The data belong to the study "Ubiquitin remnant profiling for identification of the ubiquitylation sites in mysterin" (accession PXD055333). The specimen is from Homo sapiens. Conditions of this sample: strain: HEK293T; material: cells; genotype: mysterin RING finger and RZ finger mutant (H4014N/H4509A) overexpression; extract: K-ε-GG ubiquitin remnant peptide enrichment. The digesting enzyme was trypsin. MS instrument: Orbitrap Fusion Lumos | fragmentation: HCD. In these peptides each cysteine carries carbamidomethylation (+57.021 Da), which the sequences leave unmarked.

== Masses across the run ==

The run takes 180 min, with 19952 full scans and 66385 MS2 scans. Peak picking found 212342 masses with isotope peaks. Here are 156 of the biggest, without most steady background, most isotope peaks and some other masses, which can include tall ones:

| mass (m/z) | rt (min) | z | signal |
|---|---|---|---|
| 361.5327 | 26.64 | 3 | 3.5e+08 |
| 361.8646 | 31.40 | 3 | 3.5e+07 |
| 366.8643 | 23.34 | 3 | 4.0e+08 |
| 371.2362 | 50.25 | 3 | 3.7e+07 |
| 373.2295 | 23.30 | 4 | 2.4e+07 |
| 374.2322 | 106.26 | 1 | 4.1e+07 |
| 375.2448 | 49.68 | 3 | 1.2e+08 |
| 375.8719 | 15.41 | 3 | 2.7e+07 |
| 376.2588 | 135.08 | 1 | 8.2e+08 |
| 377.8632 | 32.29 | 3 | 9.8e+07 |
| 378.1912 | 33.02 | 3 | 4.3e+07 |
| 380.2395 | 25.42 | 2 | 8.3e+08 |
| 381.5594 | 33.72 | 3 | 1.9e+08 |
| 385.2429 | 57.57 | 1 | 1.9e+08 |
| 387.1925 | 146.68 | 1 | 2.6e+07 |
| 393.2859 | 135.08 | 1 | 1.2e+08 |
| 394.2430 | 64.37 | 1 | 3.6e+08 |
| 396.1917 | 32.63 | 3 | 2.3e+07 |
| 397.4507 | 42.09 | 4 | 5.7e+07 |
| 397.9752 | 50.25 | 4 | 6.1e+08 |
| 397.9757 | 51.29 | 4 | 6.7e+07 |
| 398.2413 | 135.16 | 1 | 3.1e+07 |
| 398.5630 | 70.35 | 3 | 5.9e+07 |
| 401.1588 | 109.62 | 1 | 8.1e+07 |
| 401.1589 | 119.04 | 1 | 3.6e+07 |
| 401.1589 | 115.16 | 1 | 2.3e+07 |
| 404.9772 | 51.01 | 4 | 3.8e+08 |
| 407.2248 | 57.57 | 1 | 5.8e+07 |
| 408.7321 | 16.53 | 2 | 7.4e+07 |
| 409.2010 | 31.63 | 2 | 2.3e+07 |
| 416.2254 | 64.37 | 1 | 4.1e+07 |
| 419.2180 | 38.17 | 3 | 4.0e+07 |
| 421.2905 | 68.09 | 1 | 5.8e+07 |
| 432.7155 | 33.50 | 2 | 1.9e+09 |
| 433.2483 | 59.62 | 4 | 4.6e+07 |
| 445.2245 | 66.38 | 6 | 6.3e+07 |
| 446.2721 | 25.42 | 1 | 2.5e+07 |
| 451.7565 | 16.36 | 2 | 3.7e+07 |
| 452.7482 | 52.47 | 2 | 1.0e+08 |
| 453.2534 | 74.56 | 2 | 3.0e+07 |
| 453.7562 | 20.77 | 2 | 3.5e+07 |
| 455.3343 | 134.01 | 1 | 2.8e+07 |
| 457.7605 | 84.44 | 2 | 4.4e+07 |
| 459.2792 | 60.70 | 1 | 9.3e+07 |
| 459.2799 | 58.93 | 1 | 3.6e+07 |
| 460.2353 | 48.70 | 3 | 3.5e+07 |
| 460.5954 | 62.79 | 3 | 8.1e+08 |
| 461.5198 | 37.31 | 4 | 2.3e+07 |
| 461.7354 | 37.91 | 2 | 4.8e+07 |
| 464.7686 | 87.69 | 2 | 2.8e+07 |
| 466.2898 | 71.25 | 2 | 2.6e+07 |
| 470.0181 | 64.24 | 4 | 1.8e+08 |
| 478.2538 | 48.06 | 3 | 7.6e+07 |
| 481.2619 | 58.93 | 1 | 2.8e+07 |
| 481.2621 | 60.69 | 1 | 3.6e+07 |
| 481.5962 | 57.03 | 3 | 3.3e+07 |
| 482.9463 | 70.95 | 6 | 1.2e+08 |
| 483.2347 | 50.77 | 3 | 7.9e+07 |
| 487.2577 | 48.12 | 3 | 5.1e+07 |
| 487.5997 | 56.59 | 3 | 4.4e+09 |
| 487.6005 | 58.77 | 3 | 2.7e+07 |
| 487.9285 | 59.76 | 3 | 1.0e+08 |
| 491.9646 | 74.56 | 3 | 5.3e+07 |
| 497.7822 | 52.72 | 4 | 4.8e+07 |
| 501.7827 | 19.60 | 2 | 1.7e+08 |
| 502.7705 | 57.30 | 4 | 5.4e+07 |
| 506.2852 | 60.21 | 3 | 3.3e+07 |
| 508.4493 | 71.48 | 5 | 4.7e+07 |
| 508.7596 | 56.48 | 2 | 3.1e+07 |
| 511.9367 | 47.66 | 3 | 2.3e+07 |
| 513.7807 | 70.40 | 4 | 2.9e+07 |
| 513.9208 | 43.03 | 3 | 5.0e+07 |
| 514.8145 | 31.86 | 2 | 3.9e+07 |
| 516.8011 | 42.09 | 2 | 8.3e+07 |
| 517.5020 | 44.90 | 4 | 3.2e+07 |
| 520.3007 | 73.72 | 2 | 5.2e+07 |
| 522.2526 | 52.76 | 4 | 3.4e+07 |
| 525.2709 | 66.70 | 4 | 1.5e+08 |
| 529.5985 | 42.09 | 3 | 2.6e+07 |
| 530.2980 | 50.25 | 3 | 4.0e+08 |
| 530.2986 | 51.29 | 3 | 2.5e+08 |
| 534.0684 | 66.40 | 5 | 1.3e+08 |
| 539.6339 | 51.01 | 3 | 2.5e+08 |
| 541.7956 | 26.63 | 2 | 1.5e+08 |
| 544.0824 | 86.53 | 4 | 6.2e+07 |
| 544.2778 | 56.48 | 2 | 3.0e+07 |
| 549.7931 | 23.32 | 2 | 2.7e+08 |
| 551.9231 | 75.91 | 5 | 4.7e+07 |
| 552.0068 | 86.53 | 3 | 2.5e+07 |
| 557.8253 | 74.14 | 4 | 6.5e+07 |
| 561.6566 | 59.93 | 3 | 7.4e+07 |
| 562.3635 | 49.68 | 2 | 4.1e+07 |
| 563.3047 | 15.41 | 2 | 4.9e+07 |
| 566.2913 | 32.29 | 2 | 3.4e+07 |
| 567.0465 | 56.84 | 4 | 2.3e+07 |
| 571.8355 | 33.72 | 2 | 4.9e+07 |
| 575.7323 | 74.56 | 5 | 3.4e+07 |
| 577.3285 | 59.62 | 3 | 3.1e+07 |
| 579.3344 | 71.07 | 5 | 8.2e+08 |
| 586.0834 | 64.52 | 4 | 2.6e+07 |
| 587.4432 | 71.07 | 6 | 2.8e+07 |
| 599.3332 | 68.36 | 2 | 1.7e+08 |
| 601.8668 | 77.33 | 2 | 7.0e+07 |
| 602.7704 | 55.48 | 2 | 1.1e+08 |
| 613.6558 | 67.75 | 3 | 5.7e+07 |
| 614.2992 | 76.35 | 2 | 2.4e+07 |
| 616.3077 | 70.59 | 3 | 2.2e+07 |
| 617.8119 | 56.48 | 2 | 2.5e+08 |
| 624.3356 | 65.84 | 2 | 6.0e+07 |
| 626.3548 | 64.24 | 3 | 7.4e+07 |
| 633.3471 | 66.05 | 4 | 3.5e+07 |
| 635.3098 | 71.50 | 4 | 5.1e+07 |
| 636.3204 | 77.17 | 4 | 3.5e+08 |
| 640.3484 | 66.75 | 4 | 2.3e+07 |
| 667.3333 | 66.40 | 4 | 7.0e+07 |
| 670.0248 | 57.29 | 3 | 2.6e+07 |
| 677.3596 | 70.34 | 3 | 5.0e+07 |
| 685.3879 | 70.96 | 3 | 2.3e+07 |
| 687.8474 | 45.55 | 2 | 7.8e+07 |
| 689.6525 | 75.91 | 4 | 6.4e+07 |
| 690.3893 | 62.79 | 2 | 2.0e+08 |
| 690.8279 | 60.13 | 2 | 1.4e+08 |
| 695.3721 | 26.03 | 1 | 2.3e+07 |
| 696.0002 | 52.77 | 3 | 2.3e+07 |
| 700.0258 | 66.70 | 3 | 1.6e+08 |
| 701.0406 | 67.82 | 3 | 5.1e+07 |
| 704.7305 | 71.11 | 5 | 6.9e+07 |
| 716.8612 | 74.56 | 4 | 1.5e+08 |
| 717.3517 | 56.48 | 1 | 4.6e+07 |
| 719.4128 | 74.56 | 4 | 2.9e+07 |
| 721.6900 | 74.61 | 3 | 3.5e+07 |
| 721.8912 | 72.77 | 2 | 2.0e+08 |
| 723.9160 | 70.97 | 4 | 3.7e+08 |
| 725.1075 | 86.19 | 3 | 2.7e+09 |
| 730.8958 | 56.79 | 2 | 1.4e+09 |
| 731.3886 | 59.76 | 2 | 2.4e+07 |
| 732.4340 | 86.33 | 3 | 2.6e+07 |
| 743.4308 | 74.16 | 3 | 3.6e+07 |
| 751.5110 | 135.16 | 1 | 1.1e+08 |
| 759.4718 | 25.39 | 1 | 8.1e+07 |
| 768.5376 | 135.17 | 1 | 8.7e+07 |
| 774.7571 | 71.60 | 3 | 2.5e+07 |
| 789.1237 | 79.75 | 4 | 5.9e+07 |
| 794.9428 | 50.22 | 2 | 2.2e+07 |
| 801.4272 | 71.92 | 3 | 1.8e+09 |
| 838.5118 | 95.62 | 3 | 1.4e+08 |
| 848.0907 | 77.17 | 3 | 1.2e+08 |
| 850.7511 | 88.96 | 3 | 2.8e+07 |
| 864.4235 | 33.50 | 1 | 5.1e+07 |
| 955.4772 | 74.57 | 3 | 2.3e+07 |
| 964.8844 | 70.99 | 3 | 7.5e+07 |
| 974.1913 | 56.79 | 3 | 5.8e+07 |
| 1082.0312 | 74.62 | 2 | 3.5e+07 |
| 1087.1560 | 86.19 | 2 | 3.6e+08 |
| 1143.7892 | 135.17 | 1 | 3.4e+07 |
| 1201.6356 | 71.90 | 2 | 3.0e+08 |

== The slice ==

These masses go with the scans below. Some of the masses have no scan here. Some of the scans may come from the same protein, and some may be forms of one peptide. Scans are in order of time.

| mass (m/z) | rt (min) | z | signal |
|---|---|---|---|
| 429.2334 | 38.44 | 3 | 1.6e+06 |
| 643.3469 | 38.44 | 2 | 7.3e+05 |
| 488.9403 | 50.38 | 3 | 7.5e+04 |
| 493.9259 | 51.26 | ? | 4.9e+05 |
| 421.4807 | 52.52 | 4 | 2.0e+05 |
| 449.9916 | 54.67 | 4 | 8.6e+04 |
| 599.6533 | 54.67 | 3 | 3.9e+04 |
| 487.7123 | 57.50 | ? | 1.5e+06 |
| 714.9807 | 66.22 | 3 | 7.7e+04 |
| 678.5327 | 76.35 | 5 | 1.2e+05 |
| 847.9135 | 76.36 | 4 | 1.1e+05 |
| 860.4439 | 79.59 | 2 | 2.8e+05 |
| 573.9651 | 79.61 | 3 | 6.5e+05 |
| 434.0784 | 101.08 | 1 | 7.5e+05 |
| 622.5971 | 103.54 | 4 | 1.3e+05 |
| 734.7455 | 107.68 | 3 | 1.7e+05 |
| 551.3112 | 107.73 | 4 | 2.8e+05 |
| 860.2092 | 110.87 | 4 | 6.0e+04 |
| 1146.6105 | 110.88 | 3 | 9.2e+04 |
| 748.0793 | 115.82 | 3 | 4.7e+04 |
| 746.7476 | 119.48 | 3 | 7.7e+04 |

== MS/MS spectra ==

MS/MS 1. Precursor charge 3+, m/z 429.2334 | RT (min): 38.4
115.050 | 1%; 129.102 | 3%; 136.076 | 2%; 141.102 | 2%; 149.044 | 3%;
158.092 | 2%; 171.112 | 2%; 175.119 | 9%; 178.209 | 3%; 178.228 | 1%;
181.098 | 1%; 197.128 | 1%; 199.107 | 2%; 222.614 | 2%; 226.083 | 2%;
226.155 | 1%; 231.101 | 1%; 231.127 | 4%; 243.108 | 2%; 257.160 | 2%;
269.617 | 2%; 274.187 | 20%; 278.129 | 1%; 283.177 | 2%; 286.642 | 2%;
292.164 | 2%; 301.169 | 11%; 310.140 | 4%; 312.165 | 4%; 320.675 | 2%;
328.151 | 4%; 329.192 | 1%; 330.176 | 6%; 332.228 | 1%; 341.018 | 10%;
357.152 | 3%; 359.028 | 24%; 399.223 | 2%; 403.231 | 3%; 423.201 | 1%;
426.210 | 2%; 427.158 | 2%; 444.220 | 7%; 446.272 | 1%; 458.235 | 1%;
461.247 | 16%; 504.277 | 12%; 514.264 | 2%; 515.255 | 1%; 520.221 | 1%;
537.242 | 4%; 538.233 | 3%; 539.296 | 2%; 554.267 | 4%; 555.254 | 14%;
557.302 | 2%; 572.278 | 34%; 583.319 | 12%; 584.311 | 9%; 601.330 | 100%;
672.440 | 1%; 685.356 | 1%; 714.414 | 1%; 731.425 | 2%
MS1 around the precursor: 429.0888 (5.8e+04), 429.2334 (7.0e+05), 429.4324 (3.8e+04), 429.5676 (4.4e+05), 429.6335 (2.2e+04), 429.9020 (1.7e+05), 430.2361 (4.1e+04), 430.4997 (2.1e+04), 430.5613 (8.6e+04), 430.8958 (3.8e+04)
Suggested sequence: K[+114.0429]SNQIPTEVR (confidence 99%)
Source protein: FUN14 domain-containing protein 2 (FUNDC2, Q9BWH2)
Fragment annotation: 158.092 (y1-NH3); 171.112 (int PT-CO); 175.119 (y1); 181.098 (int PT-H2O); 199.107 (int PT); 222.614 (b3++); 243.108 (int NQ); 257.160 (y2-NH3); 274.187 (y2); 278.129 (b4-NH3++); 286.642 (b4++); 292.164 (y5-H2O++); 301.169 (y5++); 310.140 (int PTE-H2O); 312.165 (b2-H2O); 328.151 (int PTE); 330.176 (b2); 403.231 (y3); 426.210 (b3-H2O); 444.220 (b3); 504.277 (y4); 554.267 (b4-H2O); 555.254 (b4-NH3); 572.278 (b4); 583.319 (y5-H2O); 601.330 (y5); 685.356 (b5); 714.414 (y6)

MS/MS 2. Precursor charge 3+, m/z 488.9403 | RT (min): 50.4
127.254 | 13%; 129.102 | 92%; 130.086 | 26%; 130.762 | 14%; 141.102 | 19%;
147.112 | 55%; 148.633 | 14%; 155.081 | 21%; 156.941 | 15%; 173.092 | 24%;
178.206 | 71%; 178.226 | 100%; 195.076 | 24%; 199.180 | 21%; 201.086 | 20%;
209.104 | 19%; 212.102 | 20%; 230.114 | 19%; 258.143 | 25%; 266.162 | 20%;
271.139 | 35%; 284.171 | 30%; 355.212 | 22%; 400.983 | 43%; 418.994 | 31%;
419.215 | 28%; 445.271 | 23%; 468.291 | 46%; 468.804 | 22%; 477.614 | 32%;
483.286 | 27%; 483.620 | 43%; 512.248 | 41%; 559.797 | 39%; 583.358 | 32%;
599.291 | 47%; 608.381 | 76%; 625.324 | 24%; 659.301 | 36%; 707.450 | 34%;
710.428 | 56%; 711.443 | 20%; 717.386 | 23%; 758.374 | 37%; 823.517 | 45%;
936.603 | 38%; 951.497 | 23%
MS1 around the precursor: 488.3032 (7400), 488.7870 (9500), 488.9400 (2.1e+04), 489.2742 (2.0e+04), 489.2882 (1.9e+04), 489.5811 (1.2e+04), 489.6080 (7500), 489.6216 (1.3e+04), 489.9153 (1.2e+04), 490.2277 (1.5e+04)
Suggested sequence: SK[+114.0429]AEEVVSFVKK (confidence 90%)
Source protein: FUN14 domain-containing protein 2 (FUNDC2, Q9BWH2)
Fragment annotation: 129.102 (y1-H2O); 130.086 (y1-NH3); 147.112 (y1); 468.291 (y8++); 512.248 (b4-H2O); 608.381 (y5); 659.301 (b5); 707.450 (y6); 758.374 (b6)

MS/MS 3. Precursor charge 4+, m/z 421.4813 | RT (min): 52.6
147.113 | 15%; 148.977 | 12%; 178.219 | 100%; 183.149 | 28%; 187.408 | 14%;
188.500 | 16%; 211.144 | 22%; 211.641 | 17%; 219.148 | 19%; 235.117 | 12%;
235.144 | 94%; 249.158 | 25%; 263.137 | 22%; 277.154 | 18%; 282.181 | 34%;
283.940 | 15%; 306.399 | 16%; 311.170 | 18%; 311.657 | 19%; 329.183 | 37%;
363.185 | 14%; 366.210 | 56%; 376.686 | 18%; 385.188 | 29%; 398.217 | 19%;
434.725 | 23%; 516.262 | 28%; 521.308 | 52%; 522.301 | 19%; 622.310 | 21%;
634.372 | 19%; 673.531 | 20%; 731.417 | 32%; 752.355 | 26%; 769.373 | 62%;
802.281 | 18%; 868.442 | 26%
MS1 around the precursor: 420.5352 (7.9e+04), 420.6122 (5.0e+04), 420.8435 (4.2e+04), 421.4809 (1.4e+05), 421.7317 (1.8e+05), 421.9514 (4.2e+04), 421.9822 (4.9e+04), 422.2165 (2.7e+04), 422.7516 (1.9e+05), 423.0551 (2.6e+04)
Suggested sequence: EKPLALYVFSHNHK (confidence 90%)
Source protein: Aldehyde dehydrogenase family 3 member A2 (ALDH3A2, P51648)
Fragment annotation: 147.113 (y1); 282.181 (int PLA); 311.657 (y5++); 385.188 (y6++); 398.217 (y3); 434.725 (y7++); 516.262 (y8++); 521.308 (b5-H2O); 622.310 (y5); 752.355 (y6-NH3); 769.373 (y6); 868.442 (y7)

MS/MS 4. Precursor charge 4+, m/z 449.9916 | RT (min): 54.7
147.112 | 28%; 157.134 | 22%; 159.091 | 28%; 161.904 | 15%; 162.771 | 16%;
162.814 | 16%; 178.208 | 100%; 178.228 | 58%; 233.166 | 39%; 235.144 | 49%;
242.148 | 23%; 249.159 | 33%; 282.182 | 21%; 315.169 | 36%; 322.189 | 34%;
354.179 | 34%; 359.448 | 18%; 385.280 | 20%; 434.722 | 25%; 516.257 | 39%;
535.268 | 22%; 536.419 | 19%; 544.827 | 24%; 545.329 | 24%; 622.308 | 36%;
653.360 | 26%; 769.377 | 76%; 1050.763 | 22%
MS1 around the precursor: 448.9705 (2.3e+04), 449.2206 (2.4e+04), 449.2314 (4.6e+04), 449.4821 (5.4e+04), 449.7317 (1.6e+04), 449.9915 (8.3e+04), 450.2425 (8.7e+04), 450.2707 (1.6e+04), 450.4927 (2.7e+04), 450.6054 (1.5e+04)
Relative to scan 3, the neutral mass is about 114.04 Da heavier. Shared peaks include that scan's y1, y5, y6, y7++ and y8++.
Suggested sequence: EK[+114.0429]PLALYVFSHNHK (confidence 99%)
Source protein: Aldehyde dehydrogenase family 3 member A2 (ALDH3A2, P51648)
Fragment annotation: 147.112 (y1); 282.182 (int PLA); 354.179 (b2-H2O); 434.722 (y7++); 516.257 (y8++); 535.268 (y4); 622.308 (y5); 653.360 (b5); 769.377 (y6)

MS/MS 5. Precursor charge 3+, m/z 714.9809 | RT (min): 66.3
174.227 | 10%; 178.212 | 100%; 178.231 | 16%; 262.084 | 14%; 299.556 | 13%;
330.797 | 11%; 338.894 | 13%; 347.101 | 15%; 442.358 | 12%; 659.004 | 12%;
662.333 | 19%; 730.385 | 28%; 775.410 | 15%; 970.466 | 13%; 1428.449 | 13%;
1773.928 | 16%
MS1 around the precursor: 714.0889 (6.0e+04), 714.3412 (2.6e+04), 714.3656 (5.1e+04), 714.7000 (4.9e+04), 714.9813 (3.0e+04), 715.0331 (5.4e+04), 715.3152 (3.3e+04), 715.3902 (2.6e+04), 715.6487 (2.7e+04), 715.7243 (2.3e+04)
Suggested sequence: SPCYIDK[+114.0429]DCDLDIVCR (confidence 60%)
Source protein: Aldehyde dehydrogenase family 3 member A2 (ALDH3A2, P51648), if the peptide is right
Fragment annotation: 662.333 (y5); 775.410 (y6)

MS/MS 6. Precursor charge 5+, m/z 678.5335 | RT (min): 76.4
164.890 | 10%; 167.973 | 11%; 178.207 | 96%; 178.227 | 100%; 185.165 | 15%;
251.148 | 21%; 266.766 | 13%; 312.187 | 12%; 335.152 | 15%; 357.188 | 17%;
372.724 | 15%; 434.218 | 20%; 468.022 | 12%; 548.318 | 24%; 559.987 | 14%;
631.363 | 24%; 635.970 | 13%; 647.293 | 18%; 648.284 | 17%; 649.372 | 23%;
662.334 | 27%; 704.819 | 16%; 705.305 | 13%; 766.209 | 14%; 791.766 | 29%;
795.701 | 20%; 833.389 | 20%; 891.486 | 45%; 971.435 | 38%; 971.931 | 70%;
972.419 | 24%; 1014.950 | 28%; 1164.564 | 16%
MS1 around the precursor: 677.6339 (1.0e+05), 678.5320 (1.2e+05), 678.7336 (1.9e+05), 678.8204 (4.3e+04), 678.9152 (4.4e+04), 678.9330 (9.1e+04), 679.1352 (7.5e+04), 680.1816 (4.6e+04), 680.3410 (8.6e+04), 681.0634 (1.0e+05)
Suggested sequence: HLTPVTLELGGK[+114.0429]SPCYIDKDCDLDIVCR (confidence 90%)
Source protein: Aldehyde dehydrogenase family 3 member A2 (ALDH3A2, P51648)
Fragment annotation: 251.148 (b2); 335.152 (y2); 357.188 (int GGK[+114.0429]); 372.724 (b7-H2O++); 434.218 (y3); 548.318 (b5); 631.363 (b6-H2O); 647.293 (y10++); 649.372 (b6); 662.334 (y5); 704.819 (y11++); 795.701 (y19+++); 833.389 (y20+++); 891.486 (b8); 971.435 (y15++); 971.931 (y15++ M+1); 1014.950 (y16++)

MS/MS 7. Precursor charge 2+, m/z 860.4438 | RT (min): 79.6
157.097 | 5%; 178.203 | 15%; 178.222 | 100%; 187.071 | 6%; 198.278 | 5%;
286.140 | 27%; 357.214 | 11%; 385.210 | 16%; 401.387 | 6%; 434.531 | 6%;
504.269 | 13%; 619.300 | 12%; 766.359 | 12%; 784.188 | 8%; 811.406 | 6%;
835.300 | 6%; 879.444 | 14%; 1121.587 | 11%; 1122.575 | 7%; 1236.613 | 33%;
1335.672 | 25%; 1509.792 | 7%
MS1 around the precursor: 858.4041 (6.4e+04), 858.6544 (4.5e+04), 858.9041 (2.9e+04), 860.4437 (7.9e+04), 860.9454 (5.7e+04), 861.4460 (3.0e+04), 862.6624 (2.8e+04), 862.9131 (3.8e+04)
Suggested sequence: VGEVVDK[+114.0429]LFDLDEK (confidence 99%)
Source protein: Protein SAAL1 (SAAL1, Q96ER3)
Fragment annotation: 157.097 (b2); 187.071 (int GE); 286.140 (b3); 357.214 (a4); 385.210 (b4); 504.269 (y4); 619.300 (y5); 766.359 (y6); 879.444 (y7); 1121.587 (y8); 1236.613 (y9); 1335.672 (y10)

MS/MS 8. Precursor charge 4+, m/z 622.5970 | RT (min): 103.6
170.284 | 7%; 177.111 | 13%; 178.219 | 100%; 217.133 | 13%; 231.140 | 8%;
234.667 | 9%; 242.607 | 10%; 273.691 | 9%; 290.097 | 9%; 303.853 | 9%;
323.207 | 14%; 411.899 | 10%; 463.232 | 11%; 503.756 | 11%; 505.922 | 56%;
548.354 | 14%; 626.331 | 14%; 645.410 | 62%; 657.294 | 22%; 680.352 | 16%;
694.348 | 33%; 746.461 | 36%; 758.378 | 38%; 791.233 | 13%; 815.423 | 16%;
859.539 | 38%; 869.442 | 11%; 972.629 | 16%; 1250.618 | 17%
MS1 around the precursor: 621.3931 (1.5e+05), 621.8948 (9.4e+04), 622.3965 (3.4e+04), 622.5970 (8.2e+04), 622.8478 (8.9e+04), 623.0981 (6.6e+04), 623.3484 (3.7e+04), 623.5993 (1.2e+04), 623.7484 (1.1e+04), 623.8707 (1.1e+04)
Suggested sequence: EREQNVLHMLHQILTPFLLR (confidence 99%)
Source protein: Lymphoid-specific helicase (HELLS, Q9NRZ9)
Fragment annotation: 323.207 (y5++); 463.232 (b11+++); 503.756 (b8++); 505.922 (b12+++); 548.354 (y4); 645.410 (y5); 657.294 (b5); 694.348 (b11++); 746.461 (y6); 758.378 (b12++); 859.539 (y7); 869.442 (b7); 972.629 (y8); 1250.618 (b10)

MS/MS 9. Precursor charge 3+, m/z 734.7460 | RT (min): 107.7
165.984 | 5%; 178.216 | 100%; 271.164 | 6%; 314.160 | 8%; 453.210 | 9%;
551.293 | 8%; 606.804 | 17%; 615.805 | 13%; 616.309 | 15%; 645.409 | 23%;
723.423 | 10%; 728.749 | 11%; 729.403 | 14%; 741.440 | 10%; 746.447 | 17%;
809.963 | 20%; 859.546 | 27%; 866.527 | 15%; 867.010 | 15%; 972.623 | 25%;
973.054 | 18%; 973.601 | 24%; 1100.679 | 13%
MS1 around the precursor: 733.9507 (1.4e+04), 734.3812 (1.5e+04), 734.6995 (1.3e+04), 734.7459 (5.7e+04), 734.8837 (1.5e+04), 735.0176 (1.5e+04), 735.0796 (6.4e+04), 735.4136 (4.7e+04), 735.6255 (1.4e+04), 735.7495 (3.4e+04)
Relative to scan 8, this peptide measures about 285.14 Da lighter. The peaks in common include that scan's y5, y6, y7 and y8. Moved by the same mass, divided by the ion's charge: scan 8's b12++ to 615.805 (b10++ here).
Suggested sequence: EQNVLHMLHQILTPFLLR (confidence 90%)
Source protein: Lymphoid-specific helicase (HELLS, Q9NRZ9)
Fragment annotation: 453.210 (b4-H2O); 606.804 (b10-H2O++); 615.805 (b10++); 616.309 (b10++ M+1); 645.409 (y5); 728.749 (prec-H2O+++); 741.440 (y12++); 746.447 (y6); 809.963 (y13++); 859.546 (y7); 972.623 (y8); 973.054 (y16++); 1100.679 (y9)

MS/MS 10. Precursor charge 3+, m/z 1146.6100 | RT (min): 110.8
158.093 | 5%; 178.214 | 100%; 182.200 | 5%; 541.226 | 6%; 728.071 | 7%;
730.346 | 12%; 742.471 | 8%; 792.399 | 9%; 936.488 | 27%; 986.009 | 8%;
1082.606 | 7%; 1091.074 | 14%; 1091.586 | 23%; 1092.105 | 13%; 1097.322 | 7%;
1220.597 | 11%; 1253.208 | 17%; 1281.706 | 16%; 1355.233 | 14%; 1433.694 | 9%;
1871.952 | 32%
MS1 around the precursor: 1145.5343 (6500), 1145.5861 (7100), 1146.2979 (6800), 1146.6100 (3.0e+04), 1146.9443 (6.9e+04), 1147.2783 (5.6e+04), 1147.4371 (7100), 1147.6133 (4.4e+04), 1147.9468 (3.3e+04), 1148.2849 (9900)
Suggested sequence: VMQEEIFGPILPIVPVK[+114.0429]NVDEAINFINER (confidence 90%)
Source protein: Aldehyde dehydrogenase family 3 member A2 (ALDH3A2, P51648)
Fragment annotation: 158.093 (y1-NH3); 730.346 (b6); 792.399 (y6); 936.488 (y15++); 986.009 (y16++); 1091.074 (y18++); 1220.597 (y10); 1433.694 (y12); 1871.952 (y15)

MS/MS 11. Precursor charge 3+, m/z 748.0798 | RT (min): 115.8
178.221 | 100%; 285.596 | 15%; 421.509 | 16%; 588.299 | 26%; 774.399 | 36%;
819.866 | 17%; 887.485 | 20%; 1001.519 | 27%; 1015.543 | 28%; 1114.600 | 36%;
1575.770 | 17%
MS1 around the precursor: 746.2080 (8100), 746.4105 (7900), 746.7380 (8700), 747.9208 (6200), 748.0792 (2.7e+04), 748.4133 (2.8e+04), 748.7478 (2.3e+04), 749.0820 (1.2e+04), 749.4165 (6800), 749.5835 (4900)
Suggested sequence: HW[+3.9949]LFGVLSGLIQIVSPENTK (confidence 35%)
Source protein: Protein SAAL1 (SAAL1, Q96ER3), if the peptide is right
Fragment annotation: 588.299 (b4); 774.399 (y7); 887.485 (y8); 1001.519 (b9); 1015.543 (y9); 1114.600 (b10)

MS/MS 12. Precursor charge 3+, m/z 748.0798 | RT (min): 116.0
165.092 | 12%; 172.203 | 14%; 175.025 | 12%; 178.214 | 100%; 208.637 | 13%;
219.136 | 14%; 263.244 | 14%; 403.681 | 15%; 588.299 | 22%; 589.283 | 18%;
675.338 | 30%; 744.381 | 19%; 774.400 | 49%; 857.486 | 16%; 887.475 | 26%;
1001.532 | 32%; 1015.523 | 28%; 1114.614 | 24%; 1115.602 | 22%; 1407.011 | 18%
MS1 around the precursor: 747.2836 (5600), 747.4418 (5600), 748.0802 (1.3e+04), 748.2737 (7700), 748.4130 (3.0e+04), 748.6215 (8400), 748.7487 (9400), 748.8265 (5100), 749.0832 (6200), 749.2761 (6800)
Suggested sequence: HW[+3.9949]LFGVLSGLIQIVSPENTK (confidence 35%)
Source protein: Protein SAAL1 (SAAL1, Q96ER3), if the peptide is right
Fragment annotation: 588.299 (b4); 675.338 (y6); 744.381 (b6); 774.400 (y7); 857.486 (b7); 887.475 (y8); 1001.532 (b9); 1015.523 (y9); 1114.614 (b10)

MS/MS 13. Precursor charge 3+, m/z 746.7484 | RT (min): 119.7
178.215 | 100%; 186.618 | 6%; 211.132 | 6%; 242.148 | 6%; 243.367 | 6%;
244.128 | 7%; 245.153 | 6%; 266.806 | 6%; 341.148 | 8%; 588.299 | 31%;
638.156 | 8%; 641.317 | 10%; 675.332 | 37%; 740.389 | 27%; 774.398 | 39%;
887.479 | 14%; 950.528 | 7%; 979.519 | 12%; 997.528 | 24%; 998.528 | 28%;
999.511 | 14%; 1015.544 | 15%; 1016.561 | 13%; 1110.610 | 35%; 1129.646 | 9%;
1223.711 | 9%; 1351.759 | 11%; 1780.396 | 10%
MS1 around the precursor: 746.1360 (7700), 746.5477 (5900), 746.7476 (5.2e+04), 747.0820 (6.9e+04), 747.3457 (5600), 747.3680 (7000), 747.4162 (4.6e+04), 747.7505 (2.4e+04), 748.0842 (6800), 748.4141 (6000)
Suggested sequence: HWLFGVLSGLIQIVSPENTK (confidence 90%)
Source protein: Protein SAAL1 (SAAL1, Q96ER3)
Fragment annotation: 242.148 (int IQ); 341.148 (int PEN); 588.299 (y5); 641.317 (b5); 675.332 (y6); 740.389 (b6); 774.398 (y7); 887.479 (y8); 979.519 (b9-H2O); 997.528 (b9); 998.528 (b9 M+1); 1015.544 (y9); 1110.610 (b10); 1351.759 (b12)

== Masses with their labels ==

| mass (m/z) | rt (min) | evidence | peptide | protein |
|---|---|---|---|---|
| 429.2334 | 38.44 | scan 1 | K[+114.0429]SNQIPTEVR | FUNDC2 |
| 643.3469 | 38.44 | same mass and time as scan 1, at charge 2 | K[+114.0429]SNQIPTEVR | FUNDC2 |
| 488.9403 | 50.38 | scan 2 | SK[+114.0429]AEEVVSFVKK | FUNDC2 |
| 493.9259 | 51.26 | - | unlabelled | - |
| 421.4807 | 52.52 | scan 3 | EKPLALYVFSHNHK | ALDH3A2 |
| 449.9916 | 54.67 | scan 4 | EK[+114.0429]PLALYVFSHNHK | ALDH3A2 |
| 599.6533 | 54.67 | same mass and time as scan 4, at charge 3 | EK[+114.0429]PLALYVFSHNHK | ALDH3A2 |
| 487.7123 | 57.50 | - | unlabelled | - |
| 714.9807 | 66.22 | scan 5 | SPCYIDK[+114.0429]DCDLDIVCR (uncertain) | ALDH3A2, if the peptide is right |
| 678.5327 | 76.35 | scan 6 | HLTPVTLELGGK[+114.0429]SPCYIDKDCDLDIVCR | ALDH3A2 |
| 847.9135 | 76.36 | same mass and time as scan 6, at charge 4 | HLTPVTLELGGK[+114.0429]SPCYIDKDCDLDIVCR | ALDH3A2 |
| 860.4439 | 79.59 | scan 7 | VGEVVDK[+114.0429]LFDLDEK | SAAL1 |
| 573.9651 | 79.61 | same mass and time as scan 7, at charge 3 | VGEVVDK[+114.0429]LFDLDEK | SAAL1 |
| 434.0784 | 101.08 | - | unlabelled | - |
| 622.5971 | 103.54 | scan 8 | EREQNVLHMLHQILTPFLLR | HELLS |
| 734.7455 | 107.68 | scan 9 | EQNVLHMLHQILTPFLLR | HELLS |
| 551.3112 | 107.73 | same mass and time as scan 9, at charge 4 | EQNVLHMLHQILTPFLLR | HELLS |
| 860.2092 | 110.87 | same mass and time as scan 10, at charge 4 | VMQEEIFGPILPIVPVK[+114.0429]NVDEAINFINER | ALDH3A2 |
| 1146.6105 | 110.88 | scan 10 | VMQEEIFGPILPIVPVK[+114.0429]NVDEAINFINER | ALDH3A2 |
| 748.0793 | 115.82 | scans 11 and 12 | HW[+3.9949]LFGVLSGLIQIVSPENTK (only a guess) | SAAL1, if the peptide is right |
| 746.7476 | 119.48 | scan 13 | HWLFGVLSGLIQIVSPENTK | SAAL1 |

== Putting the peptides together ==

- Scans 1 and 2: 2 peptides of FUN14 domain-containing protein 2 (FUNDC2, Q9BWH2). These scans cover residues 150-171 of its 189 residues.
- Scans 3, 4, 6 and 10: 3 peptides of Aldehyde dehydrogenase family 3 member A2 (ALDH3A2, P51648). These scans cover residues 200-227 and 327-369 of its 485 residues. Scan 5 may belong here too.
- Scans 7 and 13: 2 peptides of Protein SAAL1 (SAAL1, Q96ER3). These scans cover residues 34-53 and 203-216 of its 474 residues. Scans 11 and 12 may belong here too.
- Scans 8 and 9: 2 peptides of Lymphoid-specific helicase (HELLS, Q9NRZ9). These scans cover residues 431-450 of its 838 residues.